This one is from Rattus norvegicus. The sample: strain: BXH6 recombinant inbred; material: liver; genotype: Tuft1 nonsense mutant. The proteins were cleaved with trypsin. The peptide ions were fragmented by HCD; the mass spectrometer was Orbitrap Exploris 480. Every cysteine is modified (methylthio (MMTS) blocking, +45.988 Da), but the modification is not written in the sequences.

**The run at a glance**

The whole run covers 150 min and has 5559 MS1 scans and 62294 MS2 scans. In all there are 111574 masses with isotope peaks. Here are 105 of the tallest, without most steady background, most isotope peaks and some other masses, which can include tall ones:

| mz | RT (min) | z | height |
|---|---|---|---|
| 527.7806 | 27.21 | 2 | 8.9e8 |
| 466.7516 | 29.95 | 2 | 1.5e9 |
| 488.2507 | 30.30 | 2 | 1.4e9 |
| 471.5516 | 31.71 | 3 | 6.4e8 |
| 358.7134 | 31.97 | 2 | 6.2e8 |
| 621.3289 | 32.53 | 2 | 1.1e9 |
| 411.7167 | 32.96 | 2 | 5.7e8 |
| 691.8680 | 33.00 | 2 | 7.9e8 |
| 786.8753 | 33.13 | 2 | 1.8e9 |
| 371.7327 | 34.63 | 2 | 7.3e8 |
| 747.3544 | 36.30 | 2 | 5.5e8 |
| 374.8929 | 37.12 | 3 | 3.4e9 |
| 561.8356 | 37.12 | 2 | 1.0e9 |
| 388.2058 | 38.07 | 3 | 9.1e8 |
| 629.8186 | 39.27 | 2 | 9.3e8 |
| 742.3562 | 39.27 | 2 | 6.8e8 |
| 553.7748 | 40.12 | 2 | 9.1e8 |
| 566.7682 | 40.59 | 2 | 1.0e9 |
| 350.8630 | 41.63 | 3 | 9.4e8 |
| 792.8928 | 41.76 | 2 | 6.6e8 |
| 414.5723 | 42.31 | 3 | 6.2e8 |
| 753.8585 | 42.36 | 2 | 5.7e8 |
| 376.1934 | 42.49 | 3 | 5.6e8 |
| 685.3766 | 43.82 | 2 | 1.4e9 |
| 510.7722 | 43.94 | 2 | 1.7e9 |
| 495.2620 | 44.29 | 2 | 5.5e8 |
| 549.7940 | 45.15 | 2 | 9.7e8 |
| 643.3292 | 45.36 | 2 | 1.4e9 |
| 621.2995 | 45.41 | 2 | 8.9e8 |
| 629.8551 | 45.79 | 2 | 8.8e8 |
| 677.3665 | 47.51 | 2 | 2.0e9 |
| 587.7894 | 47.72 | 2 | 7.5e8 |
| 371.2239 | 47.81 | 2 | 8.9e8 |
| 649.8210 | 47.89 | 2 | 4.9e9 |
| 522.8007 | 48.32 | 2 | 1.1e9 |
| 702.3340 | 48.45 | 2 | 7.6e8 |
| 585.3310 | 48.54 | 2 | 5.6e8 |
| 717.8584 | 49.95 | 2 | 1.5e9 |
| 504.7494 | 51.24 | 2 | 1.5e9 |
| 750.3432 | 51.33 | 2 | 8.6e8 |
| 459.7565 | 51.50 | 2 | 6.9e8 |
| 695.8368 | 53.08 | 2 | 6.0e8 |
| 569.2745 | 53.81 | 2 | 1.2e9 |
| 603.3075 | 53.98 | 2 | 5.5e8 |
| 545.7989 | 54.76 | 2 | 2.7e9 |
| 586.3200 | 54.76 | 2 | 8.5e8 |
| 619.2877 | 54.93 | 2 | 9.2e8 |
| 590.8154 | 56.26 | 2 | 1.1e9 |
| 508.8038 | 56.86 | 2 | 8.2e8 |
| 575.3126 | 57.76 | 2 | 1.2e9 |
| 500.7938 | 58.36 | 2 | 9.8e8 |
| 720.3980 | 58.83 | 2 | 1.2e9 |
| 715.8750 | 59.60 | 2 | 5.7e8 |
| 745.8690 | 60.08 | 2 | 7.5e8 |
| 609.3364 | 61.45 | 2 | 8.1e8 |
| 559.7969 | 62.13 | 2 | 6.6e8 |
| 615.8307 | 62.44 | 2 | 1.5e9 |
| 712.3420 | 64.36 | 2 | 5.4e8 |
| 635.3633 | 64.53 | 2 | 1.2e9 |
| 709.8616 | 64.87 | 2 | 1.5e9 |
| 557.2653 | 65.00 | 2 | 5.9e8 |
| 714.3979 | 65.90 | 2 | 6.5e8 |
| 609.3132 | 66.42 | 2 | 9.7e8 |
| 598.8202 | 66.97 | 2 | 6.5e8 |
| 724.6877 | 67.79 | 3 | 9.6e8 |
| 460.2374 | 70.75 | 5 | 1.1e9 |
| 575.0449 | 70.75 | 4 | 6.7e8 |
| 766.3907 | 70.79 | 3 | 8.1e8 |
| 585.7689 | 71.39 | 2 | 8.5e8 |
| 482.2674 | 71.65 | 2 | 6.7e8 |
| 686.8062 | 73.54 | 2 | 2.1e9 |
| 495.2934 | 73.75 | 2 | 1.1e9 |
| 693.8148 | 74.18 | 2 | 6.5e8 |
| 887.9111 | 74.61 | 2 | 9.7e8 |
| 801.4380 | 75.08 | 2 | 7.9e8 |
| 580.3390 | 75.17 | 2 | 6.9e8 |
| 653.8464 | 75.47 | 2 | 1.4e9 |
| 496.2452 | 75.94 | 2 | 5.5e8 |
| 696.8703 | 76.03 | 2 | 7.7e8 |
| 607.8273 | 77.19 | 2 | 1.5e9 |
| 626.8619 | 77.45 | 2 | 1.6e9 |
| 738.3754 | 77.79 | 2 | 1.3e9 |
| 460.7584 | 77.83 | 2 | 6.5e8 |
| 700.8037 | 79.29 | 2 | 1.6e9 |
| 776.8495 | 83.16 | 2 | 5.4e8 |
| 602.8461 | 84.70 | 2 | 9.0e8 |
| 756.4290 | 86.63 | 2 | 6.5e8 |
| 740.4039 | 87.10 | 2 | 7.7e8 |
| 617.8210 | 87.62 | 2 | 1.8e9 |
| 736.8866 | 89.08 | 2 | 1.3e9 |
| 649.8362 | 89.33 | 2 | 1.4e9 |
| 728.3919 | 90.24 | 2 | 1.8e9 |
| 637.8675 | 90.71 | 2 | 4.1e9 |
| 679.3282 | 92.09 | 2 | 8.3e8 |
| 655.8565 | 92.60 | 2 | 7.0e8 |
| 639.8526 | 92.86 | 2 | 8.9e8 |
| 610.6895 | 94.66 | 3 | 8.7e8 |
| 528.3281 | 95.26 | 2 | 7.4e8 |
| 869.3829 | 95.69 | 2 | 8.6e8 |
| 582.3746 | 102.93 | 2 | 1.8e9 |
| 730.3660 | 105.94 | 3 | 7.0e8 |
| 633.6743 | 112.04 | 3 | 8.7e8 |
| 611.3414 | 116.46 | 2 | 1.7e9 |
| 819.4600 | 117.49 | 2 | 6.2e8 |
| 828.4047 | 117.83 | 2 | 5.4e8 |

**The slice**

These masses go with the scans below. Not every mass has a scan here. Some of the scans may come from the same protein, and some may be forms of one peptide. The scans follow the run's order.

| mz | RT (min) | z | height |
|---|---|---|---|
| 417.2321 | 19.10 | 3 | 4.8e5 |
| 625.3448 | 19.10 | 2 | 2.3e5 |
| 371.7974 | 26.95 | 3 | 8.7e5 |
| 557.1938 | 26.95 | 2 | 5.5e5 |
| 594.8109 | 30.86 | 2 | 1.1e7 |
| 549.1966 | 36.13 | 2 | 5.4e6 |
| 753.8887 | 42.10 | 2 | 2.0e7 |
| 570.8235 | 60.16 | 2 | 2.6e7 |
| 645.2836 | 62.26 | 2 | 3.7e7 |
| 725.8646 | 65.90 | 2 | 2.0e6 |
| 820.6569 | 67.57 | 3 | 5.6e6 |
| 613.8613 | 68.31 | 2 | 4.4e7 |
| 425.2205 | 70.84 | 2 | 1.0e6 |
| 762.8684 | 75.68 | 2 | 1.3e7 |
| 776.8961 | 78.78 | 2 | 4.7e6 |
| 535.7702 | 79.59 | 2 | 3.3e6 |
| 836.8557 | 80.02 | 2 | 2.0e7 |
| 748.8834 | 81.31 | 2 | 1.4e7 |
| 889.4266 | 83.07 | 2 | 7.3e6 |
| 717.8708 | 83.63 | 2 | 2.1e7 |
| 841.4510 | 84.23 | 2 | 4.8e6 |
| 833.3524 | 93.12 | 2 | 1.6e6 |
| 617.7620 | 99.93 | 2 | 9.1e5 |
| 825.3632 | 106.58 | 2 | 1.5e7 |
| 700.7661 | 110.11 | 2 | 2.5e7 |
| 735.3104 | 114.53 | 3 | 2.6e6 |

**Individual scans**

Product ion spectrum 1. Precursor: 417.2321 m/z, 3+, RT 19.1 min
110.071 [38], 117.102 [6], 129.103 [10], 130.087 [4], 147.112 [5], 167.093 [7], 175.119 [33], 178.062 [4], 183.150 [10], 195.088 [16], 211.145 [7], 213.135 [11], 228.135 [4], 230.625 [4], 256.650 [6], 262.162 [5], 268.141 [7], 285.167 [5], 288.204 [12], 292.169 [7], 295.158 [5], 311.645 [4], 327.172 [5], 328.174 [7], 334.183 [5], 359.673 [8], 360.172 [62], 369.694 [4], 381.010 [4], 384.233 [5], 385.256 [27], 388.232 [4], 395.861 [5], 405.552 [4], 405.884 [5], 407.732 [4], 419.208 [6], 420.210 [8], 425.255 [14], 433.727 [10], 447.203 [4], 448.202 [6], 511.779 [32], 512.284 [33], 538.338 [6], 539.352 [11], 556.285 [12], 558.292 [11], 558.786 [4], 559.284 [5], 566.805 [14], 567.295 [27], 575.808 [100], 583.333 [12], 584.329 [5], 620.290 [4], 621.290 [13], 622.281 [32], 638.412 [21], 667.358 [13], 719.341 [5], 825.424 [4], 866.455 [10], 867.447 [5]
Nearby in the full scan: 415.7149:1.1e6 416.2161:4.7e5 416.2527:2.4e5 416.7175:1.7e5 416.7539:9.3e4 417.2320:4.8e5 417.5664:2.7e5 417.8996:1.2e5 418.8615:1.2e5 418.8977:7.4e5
Assignment: VQRPGEASHLR
Conf.: 0.99
Annotation:
mz,ion
110.071,Imm-H
175.119,y1
213.135,y3^2+
228.135,b2
256.650,y4^2+
285.167,internal-QR
288.204,y2
292.169,y5^2+
334.183,b6^2+
369.694,b7^2+
384.233,b3
425.255,y3
433.727,y8^2+
511.779,y9^2+
512.284,y9^2+ isotope
566.805,y10-H2O^2+
567.295,y10-NH3^2+
575.808,y10^2+
583.333,y5
667.358,b6
825.424,b8
866.455,y8

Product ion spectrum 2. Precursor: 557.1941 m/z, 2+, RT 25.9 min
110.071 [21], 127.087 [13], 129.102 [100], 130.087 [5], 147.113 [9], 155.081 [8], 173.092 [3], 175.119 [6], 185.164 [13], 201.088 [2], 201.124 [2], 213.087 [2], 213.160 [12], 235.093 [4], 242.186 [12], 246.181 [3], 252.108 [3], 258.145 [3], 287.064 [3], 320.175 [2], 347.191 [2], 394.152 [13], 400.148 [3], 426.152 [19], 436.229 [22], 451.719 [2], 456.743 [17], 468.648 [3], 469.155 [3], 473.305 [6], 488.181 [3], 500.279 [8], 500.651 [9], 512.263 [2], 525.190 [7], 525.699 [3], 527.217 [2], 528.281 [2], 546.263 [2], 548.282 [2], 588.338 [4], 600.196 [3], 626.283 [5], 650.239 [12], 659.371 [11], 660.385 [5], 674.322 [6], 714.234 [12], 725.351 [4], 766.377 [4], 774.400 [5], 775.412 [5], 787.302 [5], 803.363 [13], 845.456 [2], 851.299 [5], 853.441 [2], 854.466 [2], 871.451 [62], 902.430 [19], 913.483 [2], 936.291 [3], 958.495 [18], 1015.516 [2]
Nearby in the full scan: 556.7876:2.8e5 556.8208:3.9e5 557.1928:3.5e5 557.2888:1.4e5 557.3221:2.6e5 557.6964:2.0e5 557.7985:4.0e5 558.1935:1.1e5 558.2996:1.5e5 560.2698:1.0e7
Assignment: LCHNEM[Oxidation]CR
Conf.: 0.90
Annotation:
mz,ion
110.071,Imm-H
175.119,y1
235.093,a2
394.152,y6-CH4SO^2+
400.148,b3
426.152,y6^2+
468.648,y7-CH4SO^2+
500.651,y7^2+
525.190,parent-CH4SO^2+
600.196,y4
650.239,y5-CH4SO
714.234,y5
787.302,y6-CH4SO
851.299,y6
936.291,y7-CH4SO
Probably co-isolated: VLVEQQQDR (2+, m/z 557.80): b2 213.160, y4 546.263, y5 674.322, y6 803.363, y7 902.430, y8 1015.516

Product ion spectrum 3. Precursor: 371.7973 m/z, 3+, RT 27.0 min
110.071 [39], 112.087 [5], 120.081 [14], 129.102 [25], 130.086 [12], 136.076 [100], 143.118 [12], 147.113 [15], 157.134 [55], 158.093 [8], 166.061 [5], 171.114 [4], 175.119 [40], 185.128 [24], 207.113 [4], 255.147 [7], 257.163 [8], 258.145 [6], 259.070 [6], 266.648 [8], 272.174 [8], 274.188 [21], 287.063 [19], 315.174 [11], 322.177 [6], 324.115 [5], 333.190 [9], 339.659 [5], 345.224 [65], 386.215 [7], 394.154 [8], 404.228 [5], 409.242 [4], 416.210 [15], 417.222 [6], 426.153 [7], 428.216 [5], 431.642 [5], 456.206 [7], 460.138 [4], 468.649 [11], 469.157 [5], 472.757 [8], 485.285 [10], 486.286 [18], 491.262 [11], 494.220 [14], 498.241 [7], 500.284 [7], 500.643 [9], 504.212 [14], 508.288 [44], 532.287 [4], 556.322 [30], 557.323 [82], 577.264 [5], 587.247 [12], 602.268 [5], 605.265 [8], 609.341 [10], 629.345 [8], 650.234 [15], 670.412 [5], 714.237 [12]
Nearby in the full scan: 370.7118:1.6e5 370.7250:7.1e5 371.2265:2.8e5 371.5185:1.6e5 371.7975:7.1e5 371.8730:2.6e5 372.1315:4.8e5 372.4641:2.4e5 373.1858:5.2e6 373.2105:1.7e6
Same neutral mass as scan 2, in a different charge state. The peaks in common include that scan's y1, y5, y6^2+ and y7^2+.
Assignment: LCHNEM[Oxidation]CR
Conf.: 0.90
Annotation:
mz,ion
110.071,Imm-H
112.087,Imm-R-NH3
158.093,y1-NH3
175.119,y1
324.115,y2
394.154,y6-CH4SO^2+
426.153,y6^2+
468.649,y7-CH4SO^2+
500.643,y7^2+
650.234,y5-CH4SO
714.237,y5

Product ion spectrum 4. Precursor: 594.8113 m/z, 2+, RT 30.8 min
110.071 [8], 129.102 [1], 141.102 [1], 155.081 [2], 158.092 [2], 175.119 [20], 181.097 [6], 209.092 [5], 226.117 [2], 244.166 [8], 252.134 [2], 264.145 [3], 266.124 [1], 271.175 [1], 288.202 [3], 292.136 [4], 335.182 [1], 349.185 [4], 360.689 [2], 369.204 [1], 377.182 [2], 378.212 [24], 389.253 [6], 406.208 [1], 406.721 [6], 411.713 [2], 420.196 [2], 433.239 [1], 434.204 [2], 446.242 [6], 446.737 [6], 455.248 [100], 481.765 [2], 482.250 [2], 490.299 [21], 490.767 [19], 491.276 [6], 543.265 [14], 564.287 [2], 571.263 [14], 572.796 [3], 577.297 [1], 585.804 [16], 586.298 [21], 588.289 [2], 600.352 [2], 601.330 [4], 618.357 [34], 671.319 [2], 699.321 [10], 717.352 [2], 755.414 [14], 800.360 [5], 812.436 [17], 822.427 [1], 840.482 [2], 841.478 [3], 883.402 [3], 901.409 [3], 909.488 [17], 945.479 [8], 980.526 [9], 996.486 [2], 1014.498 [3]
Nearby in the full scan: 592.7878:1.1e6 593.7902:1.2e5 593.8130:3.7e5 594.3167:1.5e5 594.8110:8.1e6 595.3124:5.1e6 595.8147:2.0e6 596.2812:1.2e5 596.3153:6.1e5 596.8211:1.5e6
Assignment: [Gln->pyro-Glu]-QPAPGHQTTLR
Conf.: 0.99
Annotation:
mz,ion
110.071,Imm-H
155.081,internal-PG
158.092,y1-NH3
175.119,y1
181.097,a2
209.092,b2
226.117,internal-APG
252.134,a3
266.124,internal-HQ
271.175,y2-NH3
288.202,y2
349.185,a4
369.204,y6-H2O^2+
377.182,b4
378.212,y6^2+
389.253,y3
406.208,a5
406.721,y7^2+
420.196,internal-PGHQ
434.204,b5
446.242,y8-H2O^2+
446.737,y8-NH3^2+
455.248,y8^2+
481.765,y9-H2O^2+
482.250,y9-NH3^2+
490.299,y4
490.767,y9^2+
543.265,a6
571.263,b6
585.804,parent-H2O^2+
586.298,parent-NH3^2+
588.289,internal-PAPGHQ
600.352,y5-H2O
601.330,y5-NH3
618.357,y5
699.321,b7
755.414,y6
800.360,b8
812.436,y7
883.402,b9-H2O
901.409,b9
909.488,y8
980.526,y9
996.486,b10-H2O
1014.498,b10

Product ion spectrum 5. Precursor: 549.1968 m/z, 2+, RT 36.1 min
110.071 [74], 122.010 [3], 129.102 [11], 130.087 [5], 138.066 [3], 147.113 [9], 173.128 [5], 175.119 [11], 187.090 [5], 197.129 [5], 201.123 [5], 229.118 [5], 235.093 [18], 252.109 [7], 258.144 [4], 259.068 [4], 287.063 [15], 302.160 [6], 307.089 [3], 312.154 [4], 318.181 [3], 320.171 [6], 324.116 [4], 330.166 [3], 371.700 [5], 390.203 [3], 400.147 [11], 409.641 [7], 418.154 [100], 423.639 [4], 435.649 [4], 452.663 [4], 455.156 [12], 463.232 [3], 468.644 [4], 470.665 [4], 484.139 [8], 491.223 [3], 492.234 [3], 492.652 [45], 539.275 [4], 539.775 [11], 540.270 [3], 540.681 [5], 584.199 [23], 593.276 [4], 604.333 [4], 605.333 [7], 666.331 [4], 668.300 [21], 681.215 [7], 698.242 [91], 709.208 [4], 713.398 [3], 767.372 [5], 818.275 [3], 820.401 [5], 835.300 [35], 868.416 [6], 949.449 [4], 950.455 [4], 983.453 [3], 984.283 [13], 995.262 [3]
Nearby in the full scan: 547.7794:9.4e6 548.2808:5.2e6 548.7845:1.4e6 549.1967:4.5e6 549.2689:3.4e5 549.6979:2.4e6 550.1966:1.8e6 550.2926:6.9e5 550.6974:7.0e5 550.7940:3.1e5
Relative to scan 3, this peptide measures about 15.99 Da lighter. Shared peaks include scan 3's y1 and y2. Moved by the same mass, divided by the ion's charge: that scan's y5 to 698.242, y6^2+ to 418.154, y7^2+ to 492.652.
Assignment: LCHNEMCR
Conf.: 0.99
Annotation:
mz,ion
110.071,Imm-H
175.119,y1
235.093,a2
252.109,internal-HN
259.068,internal-CH-CO
287.063,internal-CH
307.089,y2-NH3
324.116,y2
400.147,b3
409.641,y6-NH3^2+
418.154,y6^2+
455.156,y3
484.139,y7-NH3^2+
492.652,y7^2+
540.681,parent-NH3^2+
584.199,y4
681.215,y5-NH3
698.242,y5
818.275,y6-NH3
835.300,y6

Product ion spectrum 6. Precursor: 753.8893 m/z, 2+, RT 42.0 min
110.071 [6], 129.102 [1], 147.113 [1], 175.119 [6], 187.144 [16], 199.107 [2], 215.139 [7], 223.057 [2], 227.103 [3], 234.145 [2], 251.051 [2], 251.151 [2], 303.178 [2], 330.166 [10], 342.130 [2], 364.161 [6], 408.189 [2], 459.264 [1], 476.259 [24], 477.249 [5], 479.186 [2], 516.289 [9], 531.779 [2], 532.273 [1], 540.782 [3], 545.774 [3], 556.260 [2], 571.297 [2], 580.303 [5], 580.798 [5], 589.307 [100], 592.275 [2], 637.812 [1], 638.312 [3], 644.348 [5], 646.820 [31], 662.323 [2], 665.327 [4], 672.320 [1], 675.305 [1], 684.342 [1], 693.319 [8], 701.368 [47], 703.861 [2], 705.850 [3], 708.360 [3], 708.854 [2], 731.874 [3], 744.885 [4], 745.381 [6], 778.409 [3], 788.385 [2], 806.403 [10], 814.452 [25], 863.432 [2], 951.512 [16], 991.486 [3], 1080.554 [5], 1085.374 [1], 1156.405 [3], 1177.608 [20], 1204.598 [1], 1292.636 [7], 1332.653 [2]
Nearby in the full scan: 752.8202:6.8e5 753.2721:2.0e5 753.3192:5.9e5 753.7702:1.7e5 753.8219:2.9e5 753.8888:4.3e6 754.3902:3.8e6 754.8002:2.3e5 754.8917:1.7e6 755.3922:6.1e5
Assignment: TLDPEHLGQGGVQR
Conf.: 0.99
Annotation:
mz,ion
110.071,Imm-H
175.119,y1
187.144,a2
199.107,internal-PE-CO
215.139,b2
227.103,internal-PE
251.151,internal-HL
303.178,y2
330.166,b3
342.130,internal-DPE
364.161,internal-PEH
459.264,y4
476.259,y9^2+
477.249,internal-PEHL
479.186,internal-DPEH
516.289,y5
531.779,y10-H2O^2+
540.782,y10^2+
556.260,b5
580.303,y11-H2O^2+
580.798,y11-NH3^2+
589.307,y11^2+
637.812,y12-H2O^2+
638.312,y12-NH3^2+
644.348,y6
646.820,y12^2+
662.323,internal-PEHLGQ
665.327,a6
675.305,b6-H2O
684.342,y7-NH3
693.319,b6
701.368,y7
744.885,parent-H2O^2+
745.381,parent-H2O^2+ isotope
778.409,a7
806.403,b7
814.452,y8
863.432,b8
951.512,y9
991.486,b9
1080.554,y10
1177.608,y11
1204.598,b12
1292.636,y12
1332.653,b13

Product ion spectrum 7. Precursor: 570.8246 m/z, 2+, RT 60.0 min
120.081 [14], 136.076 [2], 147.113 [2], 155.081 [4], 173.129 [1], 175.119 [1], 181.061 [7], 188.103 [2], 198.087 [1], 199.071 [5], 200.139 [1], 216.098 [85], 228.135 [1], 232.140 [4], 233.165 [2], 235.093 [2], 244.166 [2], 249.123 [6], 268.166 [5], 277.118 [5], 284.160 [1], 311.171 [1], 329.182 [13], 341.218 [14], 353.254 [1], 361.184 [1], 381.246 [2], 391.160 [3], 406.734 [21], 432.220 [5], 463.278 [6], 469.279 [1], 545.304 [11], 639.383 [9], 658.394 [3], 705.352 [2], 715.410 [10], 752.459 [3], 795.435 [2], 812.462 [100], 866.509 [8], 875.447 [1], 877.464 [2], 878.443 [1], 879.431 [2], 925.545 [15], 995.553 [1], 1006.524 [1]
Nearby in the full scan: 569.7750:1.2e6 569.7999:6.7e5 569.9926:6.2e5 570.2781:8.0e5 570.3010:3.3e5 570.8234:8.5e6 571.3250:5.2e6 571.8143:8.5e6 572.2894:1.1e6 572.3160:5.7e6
Assignment: SQLPGIIAEGR
Conf.: 0.99
Annotation:
mz,ion
155.081,internal-PG
175.119,y1
188.103,a2
198.087,b2-H2O
199.071,b2-NH3
216.098,b2
232.140,y2
268.166,internal-LPG
311.171,b3-H2O
329.182,b3
361.184,y3
381.246,internal-LPGI
406.734,y8^2+
432.220,y4
463.278,y9^2+
545.304,y5
658.394,y6
715.410,y7
795.435,y8-NH3
812.462,y8
925.545,y9

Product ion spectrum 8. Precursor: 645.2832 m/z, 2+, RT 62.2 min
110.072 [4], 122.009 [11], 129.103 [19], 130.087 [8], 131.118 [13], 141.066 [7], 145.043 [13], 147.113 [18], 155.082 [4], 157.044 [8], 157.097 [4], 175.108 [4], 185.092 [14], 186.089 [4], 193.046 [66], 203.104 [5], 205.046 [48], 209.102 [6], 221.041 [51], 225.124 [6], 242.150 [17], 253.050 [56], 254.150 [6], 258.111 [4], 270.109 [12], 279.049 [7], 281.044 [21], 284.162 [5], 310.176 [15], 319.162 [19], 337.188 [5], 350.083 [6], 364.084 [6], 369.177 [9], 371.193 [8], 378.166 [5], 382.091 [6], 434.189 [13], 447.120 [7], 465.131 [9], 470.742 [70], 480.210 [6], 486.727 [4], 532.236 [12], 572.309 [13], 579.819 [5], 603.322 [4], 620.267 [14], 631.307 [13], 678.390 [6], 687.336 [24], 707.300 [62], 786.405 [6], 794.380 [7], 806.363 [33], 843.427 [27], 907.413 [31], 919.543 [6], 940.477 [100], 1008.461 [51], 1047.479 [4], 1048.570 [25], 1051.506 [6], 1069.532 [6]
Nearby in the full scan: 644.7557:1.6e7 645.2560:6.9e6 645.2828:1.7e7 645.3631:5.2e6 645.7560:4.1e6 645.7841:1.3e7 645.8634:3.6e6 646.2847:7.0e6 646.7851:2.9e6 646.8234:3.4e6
Assignment: ACEPGVDYVYK
Conf.: 0.99
Annotation:
mz,ion
129.103,y1-H2O
130.087,y1-NH3
147.113,y1
193.046,a2
221.041,b2
254.150,internal-PGV
310.176,y2
350.083,b3
369.177,internal-PGVD
378.166,internal-VDY
470.742,y8^2+
532.236,internal-PGVDY
572.309,y4
631.307,internal-PGVDYV
687.336,y5
786.405,y6
843.427,y7
940.477,y8
1051.506,y9-H2O
Probably co-isolated: CMTTVSWDGDK (2+, m/z 644.76): b2 281.044, y3 319.162, b3 382.091, y4 434.189, y5 620.267, y6 707.300, y7 806.363, y8 907.413, y9 1008.461

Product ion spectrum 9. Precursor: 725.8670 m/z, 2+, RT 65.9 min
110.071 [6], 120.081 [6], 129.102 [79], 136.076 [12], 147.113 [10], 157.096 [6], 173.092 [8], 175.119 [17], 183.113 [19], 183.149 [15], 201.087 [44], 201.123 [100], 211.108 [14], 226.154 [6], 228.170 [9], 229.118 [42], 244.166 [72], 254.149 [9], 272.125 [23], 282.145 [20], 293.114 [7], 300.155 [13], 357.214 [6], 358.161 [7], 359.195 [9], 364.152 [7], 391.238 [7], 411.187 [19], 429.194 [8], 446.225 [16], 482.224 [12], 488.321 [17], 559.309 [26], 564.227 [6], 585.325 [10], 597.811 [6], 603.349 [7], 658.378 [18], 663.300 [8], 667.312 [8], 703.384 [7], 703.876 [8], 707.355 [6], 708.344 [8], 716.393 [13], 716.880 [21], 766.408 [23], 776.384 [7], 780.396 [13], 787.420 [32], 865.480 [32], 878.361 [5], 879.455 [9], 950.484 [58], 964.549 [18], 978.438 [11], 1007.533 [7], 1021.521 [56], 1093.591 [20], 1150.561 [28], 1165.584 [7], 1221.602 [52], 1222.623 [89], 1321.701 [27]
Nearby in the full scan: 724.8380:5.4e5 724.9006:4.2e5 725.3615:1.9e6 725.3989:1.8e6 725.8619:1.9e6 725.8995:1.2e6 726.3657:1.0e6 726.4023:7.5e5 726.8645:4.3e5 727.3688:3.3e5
Assignment: EVAEAYEVLSDPK via the M+1 peak
Conf.: 0.90
Annotation:
mz,ion
129.102,y1-H2O
136.076,Imm-Y
147.113,y1
173.092,internal-AE-CO
201.087,internal-AE
201.123,a2
211.108,b2-H2O
226.154,y2-H2O
229.118,b2
244.166,y2
272.125,internal-AEA
282.145,b3-H2O
293.114,internal-YE
300.155,b3
359.195,y3
364.152,internal-EAY
411.187,b4-H2O
429.194,b4
446.225,y4
482.224,b5-H2O
559.309,y5
658.378,y6
663.300,b6
787.420,y7
950.484,y8
1021.521,y9
1150.561,y10
1221.602,y11
Probably co-isolated: KVEEVVYDLSIR (2+, m/z 725.40): y1 175.119, b2 228.170, b3 357.214, y4 488.321, b5 585.325, y5 603.349, y6 766.408, y7 865.480, y8 964.549, y9 1093.591, y11 1321.701

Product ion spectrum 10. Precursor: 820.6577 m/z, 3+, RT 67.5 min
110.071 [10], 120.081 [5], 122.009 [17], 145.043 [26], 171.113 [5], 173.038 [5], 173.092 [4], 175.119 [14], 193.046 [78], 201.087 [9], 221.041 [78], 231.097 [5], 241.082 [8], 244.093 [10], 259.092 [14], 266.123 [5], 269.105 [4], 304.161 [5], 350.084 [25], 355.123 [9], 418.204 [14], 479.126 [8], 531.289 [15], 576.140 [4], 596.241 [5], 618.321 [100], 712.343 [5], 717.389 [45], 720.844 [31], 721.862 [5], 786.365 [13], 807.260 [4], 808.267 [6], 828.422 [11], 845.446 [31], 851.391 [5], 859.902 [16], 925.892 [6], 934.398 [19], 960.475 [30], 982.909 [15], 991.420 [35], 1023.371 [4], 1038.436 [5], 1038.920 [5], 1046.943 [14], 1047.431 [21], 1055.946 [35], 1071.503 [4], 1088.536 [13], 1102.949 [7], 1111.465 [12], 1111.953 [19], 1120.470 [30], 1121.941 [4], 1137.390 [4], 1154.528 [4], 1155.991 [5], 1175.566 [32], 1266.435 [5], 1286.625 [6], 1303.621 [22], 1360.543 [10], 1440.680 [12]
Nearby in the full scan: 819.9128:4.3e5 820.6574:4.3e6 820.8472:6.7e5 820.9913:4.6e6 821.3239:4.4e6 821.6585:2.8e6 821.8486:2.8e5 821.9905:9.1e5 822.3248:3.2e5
Assignment: CAEENCFMHQSQDQVSLNER
Conf.: 0.99
Annotation:
mz,ion
110.071,Imm-H
120.081,Imm-F
122.009,a1
173.092,internal-AE-CO
175.119,y1
193.046,a2
201.087,internal-AE
221.041,b2
231.097,internal-EE-CO
241.082,internal-EE-H2O
244.093,internal-EN
259.092,internal-EE
266.123,internal-HQ
269.105,internal-MH
304.161,y2
350.084,b3
418.204,y3
479.126,b4
531.289,y4
576.140,b5-NH3
618.321,y5
717.389,y6
720.844,y12^2+
786.365,y13^2+
808.267,b13^2+
828.422,y7-NH3
845.446,y7
851.391,y14-NH3^2+
859.902,y14^2+
925.892,y15-NH3^2+
934.398,y15^2+
960.475,y8
982.909,y16-NH3^2+
991.420,y16^2+
1046.943,y17-H2O^2+
1047.431,y17-NH3^2+
1055.946,y17^2+
1071.503,y9-NH3
1088.536,y9
1111.465,y18-H2O^2+
1111.953,y18-NH3^2+
1120.470,y18^2+
1155.991,y19^2+
1175.566,y10
1303.621,y11
1440.680,y12

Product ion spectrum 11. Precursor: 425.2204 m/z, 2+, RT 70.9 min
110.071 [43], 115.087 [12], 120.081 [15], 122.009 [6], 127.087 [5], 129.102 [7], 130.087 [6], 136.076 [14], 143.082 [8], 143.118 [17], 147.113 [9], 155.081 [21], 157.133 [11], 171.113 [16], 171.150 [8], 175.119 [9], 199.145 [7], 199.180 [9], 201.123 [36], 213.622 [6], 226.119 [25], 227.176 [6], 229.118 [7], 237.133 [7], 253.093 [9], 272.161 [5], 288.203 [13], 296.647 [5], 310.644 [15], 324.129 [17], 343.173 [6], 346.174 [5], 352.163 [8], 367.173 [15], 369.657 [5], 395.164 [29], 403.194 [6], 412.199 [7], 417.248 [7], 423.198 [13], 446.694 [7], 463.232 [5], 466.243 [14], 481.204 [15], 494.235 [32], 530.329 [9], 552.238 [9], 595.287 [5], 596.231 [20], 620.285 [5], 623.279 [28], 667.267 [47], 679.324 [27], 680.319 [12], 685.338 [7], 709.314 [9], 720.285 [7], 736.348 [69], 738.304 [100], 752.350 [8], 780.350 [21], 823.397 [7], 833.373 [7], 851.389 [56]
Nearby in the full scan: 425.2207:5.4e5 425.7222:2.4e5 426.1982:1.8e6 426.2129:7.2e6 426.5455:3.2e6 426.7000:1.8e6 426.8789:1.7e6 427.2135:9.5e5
Assignment: LGCLEIR
Conf.: 0.50
Other possibilities: LGCLELR, 0.50
The sequence fits with Ile and with Leu.
Annotation (best match):
mz,ion
143.118,a2
171.113,b2
175.119,y1
288.203,y2
417.248,y3
530.329,y4
679.324,y5
736.348,y6

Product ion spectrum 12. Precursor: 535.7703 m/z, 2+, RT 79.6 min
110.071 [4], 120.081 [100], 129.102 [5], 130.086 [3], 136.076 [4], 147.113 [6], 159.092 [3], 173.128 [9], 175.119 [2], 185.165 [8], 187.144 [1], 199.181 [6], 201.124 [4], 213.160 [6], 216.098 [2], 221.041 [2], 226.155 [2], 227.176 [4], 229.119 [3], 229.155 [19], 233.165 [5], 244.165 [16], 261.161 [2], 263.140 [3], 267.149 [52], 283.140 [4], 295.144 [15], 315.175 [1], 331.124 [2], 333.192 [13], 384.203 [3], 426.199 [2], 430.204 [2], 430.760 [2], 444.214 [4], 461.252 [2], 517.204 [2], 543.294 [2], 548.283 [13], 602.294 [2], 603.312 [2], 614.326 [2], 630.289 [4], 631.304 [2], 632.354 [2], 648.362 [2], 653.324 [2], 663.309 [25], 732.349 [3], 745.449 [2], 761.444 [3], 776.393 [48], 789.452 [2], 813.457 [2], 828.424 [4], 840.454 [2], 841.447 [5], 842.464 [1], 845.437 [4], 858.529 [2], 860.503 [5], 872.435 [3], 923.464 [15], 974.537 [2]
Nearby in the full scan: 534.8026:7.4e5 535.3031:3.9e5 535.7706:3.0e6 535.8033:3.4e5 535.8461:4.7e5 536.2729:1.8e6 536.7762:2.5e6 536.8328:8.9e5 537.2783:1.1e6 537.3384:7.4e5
Assignment: FFIDSQWK
Conf.: 0.99
Annotation:
mz,ion
120.081,Imm-F
129.102,y1-H2O
130.086,y1-NH3
147.113,y1
159.092,Imm-W
201.124,internal-ID-CO
216.098,internal-SQ
229.119,internal-ID
233.165,internal-FI-CO
261.161,internal-FI
267.149,a2
295.144,b2
331.124,internal-DSQ
333.192,y2
461.252,y3
517.204,internal-DSQW
548.283,y4
663.309,y5
776.393,y6
923.464,y7

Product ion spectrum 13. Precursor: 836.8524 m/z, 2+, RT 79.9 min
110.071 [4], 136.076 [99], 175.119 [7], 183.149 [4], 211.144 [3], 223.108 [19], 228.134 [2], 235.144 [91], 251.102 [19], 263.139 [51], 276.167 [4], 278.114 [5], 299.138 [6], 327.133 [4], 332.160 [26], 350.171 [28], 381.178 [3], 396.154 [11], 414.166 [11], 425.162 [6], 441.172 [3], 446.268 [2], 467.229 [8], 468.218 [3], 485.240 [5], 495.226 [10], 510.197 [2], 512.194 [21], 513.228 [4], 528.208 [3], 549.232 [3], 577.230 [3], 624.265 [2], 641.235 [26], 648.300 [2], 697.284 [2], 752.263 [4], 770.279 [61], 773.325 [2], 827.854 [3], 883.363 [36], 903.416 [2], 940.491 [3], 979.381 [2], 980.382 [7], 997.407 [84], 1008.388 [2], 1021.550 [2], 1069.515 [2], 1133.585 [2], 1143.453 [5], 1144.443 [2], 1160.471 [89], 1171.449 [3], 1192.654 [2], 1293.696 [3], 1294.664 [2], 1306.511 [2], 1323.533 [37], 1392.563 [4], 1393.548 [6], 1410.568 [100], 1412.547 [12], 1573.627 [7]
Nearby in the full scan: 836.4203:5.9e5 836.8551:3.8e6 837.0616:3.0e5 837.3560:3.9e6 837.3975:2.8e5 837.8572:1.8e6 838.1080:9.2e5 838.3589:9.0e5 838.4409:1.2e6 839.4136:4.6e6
Assignment: VYSYYNLEESCTR
Conf.: 0.99
Annotation:
mz,ion
136.076,Imm-Y
175.119,y1
223.108,internal-YS-CO
228.134,internal-NL
235.144,a2
251.102,internal-YS
263.139,b2
276.167,y2
278.114,internal-YN
299.138,internal-YY-CO
327.133,internal-YY
332.160,b3-H2O
350.171,b3
396.154,internal-YSY-H2O
414.166,internal-YSY
425.162,y3
485.240,a4
495.226,b4-H2O
512.194,y4
513.228,b4
528.208,internal-SYYN
577.230,internal-YSYY
641.235,y5
752.263,y6-H2O
770.279,y6
827.854,parent-H2O^2+
883.363,y7
903.416,b7
980.382,y8-NH3
997.407,y8
1143.453,y9-NH3
1160.471,y9
1306.511,y10-NH3
1323.533,y10
1392.563,y11-H2O
1393.548,y11-NH3
1410.568,y11
1573.627,y12

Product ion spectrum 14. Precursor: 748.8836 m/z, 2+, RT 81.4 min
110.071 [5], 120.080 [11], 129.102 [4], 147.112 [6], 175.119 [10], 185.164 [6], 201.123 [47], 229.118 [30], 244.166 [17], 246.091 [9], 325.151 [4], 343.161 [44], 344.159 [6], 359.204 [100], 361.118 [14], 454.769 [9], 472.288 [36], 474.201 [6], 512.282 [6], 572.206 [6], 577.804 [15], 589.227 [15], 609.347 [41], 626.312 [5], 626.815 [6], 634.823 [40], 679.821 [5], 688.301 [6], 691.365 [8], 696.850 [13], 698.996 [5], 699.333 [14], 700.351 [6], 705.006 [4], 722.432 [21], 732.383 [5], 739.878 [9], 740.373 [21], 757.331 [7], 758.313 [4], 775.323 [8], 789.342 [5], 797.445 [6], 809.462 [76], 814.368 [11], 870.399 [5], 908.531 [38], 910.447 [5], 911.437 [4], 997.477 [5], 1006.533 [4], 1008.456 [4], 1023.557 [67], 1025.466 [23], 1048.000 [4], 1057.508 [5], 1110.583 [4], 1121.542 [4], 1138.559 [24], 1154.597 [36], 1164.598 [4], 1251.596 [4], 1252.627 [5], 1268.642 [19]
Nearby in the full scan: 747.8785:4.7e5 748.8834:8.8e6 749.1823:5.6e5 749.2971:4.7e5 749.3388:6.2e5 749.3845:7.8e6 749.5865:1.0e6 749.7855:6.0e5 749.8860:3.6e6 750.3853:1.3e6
Assignment: DLNMDVSLHLPSR
Conf.: 0.99
Annotation:
mz,ion
110.071,Imm-H
175.119,y1
201.123,a2
229.118,b2
246.091,internal-NM
325.151,b3-H2O
343.161,b3
359.204,y3
361.118,internal-NMD
454.769,y8^2+
472.288,y4
474.201,b4
512.282,y9^2+
572.206,b5-NH3
577.804,y10^2+
589.227,b5
609.347,y5
626.312,y11-NH3^2+
626.815,y11-NH3^2+ isotope
634.823,y11^2+
688.301,b6
691.365,y12^2+
722.432,y6
739.878,parent-H2O^2+
775.323,b7
809.462,y7
870.399,b8-H2O
908.531,y8
997.477,a9
1006.533,y9-NH3
1023.557,y9
1025.466,b9
1138.559,b10
1154.597,y10
1268.642,y11

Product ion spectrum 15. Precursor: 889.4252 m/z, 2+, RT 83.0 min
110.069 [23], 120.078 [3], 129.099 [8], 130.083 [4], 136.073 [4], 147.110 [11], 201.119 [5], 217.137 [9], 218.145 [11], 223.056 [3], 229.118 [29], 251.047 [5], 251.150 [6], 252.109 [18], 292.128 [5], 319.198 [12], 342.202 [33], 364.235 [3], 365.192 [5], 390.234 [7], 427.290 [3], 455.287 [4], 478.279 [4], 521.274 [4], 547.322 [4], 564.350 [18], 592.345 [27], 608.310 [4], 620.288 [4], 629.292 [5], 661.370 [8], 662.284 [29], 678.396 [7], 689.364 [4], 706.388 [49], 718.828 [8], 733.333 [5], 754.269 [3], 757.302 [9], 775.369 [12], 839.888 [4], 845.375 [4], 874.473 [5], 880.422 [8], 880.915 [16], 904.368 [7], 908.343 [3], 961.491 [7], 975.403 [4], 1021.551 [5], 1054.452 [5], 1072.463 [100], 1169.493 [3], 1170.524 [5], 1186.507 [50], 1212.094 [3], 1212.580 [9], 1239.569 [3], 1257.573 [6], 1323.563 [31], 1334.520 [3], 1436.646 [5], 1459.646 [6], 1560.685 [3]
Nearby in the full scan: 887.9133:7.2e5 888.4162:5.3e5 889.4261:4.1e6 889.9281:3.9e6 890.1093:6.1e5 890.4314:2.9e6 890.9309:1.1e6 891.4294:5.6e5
Assignment: VELLHNPAFCSMATAK
Conf.: 0.99
Annotation:
mz,ion
110.069,Imm-H
120.078,Imm-F
229.118,b2
251.150,internal-LH
252.109,internal-HN
319.198,y3
342.202,b3
364.235,internal-LLH
365.192,internal-LHN
390.234,y4
427.290,a4
455.287,b4
478.279,internal-LLHN
521.274,y5
564.350,a5
592.345,b5
608.310,y6
620.288,b11-H2O^2+
629.292,b11^2+
662.284,y12^2+
678.396,a6
689.364,b6-NH3
706.388,b6
718.828,y13^2+
757.302,y7
775.369,y14^2+
839.888,y15^2+
874.473,b8
880.422,parent-H2O^2+
880.915,parent-NH3^2+
904.368,y8
975.403,y9
1021.551,b9
1054.452,y10-H2O
1072.463,y10
1186.507,y11
1239.569,b11-H2O
1257.573,b11
1323.563,y12
1436.646,y13
1459.646,b13
1560.685,b14

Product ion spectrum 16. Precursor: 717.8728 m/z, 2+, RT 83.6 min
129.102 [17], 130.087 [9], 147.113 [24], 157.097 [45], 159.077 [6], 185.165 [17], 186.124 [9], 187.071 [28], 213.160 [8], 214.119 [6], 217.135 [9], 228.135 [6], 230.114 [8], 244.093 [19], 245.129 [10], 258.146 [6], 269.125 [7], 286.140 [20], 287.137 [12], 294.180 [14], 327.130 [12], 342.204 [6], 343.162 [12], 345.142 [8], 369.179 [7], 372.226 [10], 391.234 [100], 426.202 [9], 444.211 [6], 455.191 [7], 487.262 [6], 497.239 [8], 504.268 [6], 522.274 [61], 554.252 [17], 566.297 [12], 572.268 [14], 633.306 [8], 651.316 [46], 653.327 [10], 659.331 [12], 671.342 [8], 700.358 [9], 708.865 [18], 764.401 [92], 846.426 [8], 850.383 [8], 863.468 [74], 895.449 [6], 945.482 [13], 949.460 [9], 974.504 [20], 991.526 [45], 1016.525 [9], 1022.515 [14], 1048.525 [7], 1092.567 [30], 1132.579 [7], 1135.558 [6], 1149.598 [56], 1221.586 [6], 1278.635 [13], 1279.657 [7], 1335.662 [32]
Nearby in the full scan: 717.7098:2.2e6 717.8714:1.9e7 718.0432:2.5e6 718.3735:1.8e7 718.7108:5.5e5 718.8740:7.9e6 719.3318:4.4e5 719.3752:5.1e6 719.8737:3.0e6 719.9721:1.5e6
Assignment: VGEGTQVLEMPFK
Conf.: 0.99
Annotation:
mz,ion
129.102,a2
130.087,y1-NH3
147.113,y1
157.097,b2
159.077,internal-GT
185.165,internal-VL-CO
187.071,internal-GE
213.160,internal-VL
217.135,internal-PF-CO
228.135,internal-QV
230.114,internal-TQ
244.093,internal-GEG
245.129,internal-PF
258.146,a3
269.125,internal-GTQ-H2O
286.140,b3
287.137,internal-GTQ
294.180,y2
342.204,internal-VLE
343.162,b4
345.142,internal-GEGT
391.234,y3
426.202,b5-H2O
444.211,b5
487.262,y8-H2O^2+
522.274,y4
554.252,b6-H2O
566.297,y10-H2O^2+
572.268,b6
633.306,y5-H2O
651.316,y5
653.327,b7-H2O
659.331,y12-H2O^2+
671.342,b7
708.865,parent-H2O^2+
764.401,y6
863.468,y7
895.449,b9-H2O
974.504,y8-NH3
991.526,y8
1092.567,y9
1132.579,y10-NH3
1149.598,y10
1278.635,y11
1335.662,y12

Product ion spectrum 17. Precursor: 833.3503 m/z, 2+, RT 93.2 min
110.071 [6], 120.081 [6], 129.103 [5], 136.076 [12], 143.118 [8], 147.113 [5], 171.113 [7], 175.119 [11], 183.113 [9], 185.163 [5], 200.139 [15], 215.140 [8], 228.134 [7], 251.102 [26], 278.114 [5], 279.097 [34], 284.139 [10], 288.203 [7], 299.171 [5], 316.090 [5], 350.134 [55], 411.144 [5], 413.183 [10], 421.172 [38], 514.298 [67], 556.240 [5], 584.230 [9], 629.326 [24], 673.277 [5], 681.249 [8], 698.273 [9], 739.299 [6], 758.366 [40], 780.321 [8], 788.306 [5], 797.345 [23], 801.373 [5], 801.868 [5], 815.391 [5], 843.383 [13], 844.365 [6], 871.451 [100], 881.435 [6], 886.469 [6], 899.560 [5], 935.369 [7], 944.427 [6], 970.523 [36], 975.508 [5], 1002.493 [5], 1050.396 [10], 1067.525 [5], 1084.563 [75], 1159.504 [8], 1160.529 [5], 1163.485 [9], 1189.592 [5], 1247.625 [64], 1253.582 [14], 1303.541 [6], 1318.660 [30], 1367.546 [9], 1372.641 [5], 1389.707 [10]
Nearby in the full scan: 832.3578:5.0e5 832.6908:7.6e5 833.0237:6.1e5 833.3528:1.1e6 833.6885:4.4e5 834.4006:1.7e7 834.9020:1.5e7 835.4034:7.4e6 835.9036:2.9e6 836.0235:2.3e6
Assignment: AVQGM[Oxidation]LDFDYVCSR
Conf.: 0.90
Annotation:
mz,ion
120.081,Imm-F
136.076,Imm-Y
143.118,a2
171.113,b2
175.119,y1
299.171,b3
411.144,y3
673.277,y5
739.299,y12-H2O^2+
788.306,y6
935.369,y7
1050.396,y8
1163.485,y9
1303.541,y11-CH4SO
1367.546,y11

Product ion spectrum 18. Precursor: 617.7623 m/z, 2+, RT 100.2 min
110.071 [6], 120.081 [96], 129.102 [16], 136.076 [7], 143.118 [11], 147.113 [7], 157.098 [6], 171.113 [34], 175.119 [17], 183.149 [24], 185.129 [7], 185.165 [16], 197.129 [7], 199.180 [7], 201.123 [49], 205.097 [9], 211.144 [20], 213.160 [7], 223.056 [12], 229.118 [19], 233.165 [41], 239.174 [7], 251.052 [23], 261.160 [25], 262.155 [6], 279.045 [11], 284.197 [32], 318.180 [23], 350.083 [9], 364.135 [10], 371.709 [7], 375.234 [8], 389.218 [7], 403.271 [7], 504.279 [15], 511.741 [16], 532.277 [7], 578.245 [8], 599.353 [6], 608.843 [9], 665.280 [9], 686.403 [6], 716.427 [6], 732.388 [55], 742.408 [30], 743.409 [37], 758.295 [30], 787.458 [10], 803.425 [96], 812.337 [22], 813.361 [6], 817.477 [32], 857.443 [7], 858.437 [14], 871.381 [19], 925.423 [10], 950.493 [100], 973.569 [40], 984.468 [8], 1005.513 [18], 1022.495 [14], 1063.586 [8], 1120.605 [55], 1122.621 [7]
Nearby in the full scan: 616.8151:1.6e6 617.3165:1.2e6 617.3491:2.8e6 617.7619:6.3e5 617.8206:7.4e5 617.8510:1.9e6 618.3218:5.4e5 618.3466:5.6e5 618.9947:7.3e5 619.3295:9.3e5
Assignment: TCLICADTFR
Conf.: 0.90
Annotation:
mz,ion
120.081,Imm-F
175.119,y1
223.056,a2
251.052,b2
364.135,b3
758.295,y6
871.381,y7
984.468,y8

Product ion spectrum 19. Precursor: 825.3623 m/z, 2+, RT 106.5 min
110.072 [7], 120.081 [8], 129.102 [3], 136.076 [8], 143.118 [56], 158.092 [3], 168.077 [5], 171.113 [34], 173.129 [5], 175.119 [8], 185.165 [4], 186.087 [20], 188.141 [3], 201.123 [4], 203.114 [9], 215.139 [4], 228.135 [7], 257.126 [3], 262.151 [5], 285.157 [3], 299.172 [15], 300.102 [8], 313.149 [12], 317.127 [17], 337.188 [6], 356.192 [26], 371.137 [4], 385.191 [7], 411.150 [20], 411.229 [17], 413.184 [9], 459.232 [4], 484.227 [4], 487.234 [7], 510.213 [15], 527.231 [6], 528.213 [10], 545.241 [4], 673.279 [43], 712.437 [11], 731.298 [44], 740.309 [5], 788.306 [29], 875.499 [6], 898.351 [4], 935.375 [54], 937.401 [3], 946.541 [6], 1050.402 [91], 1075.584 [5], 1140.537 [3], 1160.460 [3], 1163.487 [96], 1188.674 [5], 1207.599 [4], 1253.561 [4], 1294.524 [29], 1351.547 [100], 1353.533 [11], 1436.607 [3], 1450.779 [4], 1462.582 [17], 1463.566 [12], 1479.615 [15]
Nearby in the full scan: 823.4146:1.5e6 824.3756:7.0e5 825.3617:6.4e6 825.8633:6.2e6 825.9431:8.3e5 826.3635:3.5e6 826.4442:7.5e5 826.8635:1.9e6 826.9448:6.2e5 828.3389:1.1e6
Relative to scan 17, the neutral mass is about 15.98 Da lighter. Recurring here: scan 17's b3, y1, y3, y5, y6, y7, y8 and y9. Moved by the same mass: that scan's y11 to 1351.547.
Assignment: AVQGMLDFDYVCSR
Conf.: 0.99
Annotation:
mz,ion
120.081,Imm-F
136.076,Imm-Y
143.118,a2
158.092,y1-NH3
171.113,b2
175.119,y1
186.087,internal-QG
228.135,internal-VQ
262.151,y2
285.157,internal-VQG
299.172,b3
317.127,internal-QGM
356.192,b4
411.150,y3
487.234,b5
510.213,y4
673.279,y5
731.298,y12-H2O^2+
740.309,y12^2+
788.306,y6
935.375,y7
1050.402,y8
1163.487,y9
1294.524,y10
1351.547,y11
1462.582,y12-NH3
1479.615,y12

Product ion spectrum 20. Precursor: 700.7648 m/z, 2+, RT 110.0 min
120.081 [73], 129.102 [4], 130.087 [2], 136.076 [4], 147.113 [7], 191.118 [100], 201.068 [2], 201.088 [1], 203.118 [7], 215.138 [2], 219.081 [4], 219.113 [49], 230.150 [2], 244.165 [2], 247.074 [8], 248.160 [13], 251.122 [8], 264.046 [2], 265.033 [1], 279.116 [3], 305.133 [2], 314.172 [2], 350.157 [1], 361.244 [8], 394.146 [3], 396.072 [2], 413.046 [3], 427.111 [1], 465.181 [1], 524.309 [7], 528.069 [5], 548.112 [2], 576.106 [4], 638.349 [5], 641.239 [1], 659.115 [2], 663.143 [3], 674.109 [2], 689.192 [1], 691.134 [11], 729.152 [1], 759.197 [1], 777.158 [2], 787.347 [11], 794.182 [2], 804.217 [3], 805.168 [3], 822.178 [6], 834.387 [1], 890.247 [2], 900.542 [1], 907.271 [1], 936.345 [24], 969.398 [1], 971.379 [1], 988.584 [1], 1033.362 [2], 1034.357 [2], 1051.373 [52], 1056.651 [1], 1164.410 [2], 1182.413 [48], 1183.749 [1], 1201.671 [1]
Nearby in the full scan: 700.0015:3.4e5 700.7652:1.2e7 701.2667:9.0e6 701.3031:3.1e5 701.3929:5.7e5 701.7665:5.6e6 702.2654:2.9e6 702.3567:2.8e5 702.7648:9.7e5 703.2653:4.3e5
Assignment: AFMDCCNYITK
Conf.: 0.99
Annotation:
mz,ion
120.081,Imm-F
129.102,y1-H2O
130.087,y1-NH3
136.076,Imm-Y
147.113,y1
191.118,a2
215.138,internal-IT
219.081,internal-MD-CO
219.113,b2
230.150,y2-H2O
247.074,internal-MD
248.160,y2
251.122,internal-FM-CO
264.046,internal-CN
265.033,internal-DC
279.116,internal-FM
350.157,b3
361.244,y3
394.146,internal-FMD
396.072,internal-MDC
413.046,internal-CCN
427.111,internal-CNY
465.181,b4
524.309,y4
528.069,internal-DCCN
576.106,internal-CCNY
638.349,y5
787.347,y6
936.345,y7
1033.362,y8-H2O
1034.357,y8-H2O isotope
1051.373,y8
1164.410,y9-H2O
1182.413,y9

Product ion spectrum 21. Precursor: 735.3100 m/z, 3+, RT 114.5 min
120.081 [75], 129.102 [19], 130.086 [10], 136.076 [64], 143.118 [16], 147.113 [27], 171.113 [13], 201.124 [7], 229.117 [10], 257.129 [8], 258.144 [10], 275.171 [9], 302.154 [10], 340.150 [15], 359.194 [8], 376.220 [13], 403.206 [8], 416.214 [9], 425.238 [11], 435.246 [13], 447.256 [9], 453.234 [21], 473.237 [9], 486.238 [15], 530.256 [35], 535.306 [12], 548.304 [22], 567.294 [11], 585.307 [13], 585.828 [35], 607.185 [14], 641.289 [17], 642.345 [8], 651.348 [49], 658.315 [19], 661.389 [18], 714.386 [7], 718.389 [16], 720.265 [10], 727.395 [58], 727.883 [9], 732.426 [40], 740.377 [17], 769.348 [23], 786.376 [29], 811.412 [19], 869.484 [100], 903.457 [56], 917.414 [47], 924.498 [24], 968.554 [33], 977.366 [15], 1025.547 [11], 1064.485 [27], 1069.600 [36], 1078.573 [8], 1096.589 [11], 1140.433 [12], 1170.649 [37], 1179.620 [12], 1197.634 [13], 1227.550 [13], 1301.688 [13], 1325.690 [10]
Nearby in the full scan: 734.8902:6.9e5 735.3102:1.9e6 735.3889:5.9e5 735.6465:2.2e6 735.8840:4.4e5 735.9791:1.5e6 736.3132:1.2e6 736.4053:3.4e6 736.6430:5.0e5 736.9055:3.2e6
Assignment: IDCDNLEQYFMQQGGGPDK
Conf.: 0.99
Annotation:
mz,ion
120.081,Imm-F
129.102,y1-H2O
130.086,y1-NH3
136.076,Imm-Y
147.113,y1
201.124,a2
229.117,b2
359.194,y3
416.214,y4
473.237,y5
530.256,y6
607.185,b5
641.289,y7-NH3
658.315,y7
720.265,b6
769.348,y8-NH3
786.376,y8
917.414,y9
977.366,b8
1064.485,y10
1140.433,b9
1227.550,y11

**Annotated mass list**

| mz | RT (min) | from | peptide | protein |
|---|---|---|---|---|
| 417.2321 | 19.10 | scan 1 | VQRPGEASHLR | Sbf1 |
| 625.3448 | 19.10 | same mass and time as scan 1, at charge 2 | VQRPGEASHLR | Sbf1 |
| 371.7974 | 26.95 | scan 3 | LCHNEM[Oxidation]CR | C3 |
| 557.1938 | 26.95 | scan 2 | LCHNEM[Oxidation]CR | C3 |
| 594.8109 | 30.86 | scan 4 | [Gln->pyro-Glu]-QPAPGHQTTLR | C3 |
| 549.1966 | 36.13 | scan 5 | LCHNEMCR | C3 |
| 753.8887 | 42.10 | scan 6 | TLDPEHLGQGGVQR | a variant or close relative of C3 |
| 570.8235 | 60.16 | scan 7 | SQLPGIIAEGR | Antithrombin-III (A6ID68) |
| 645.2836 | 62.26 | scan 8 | ACEPGVDYVYK | C3 |
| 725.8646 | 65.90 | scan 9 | EVAEAYEVLSDPK via the M+1 peak | - |
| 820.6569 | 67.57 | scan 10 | CAEENCFMHQSQDQVSLNER | C3 |
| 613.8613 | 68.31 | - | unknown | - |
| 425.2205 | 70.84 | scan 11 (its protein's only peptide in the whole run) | LGCLEIR (I or L uncertain) | Ptk2 (or a close relative) (rests on one peptide) |
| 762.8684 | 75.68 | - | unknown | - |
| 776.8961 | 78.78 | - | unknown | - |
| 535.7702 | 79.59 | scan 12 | FFIDSQWK | Ugt1a7 |
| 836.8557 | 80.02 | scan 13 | VYSYYNLEESCTR | C3 |
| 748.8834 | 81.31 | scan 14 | DLNMDVSLHLPSR | C3 |
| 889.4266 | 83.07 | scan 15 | VELLHNPAFCSMATAK | C3 |
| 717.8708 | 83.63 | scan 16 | VGEGTQVLEMPFK | Antithrombin-III (A6ID68) |
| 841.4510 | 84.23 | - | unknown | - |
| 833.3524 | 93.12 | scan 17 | AVQGM[Oxidation]LDFDYVCSR | Acly |
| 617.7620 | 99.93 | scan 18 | TCLICADTFR | Srp54 |
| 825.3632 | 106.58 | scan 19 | AVQGMLDFDYVCSR | Acly |
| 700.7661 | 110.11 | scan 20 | AFMDCCNYITK | C3 |
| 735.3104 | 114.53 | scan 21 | IDCDNLEQYFMQQGGGPDK | Ddx1 |

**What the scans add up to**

- Scans 2, 3, 4, 5, 6, 8, 10, 13, 14, 15 and 20: 9 peptides of Complement C3 (C3, P01026) or of its close relatives.
- Scans 7 and 16: 2 peptides of Antithrombin-III (rCG_45963, A6ID68). These scans cover residues 264-276 and 350-360 of its 433 residues.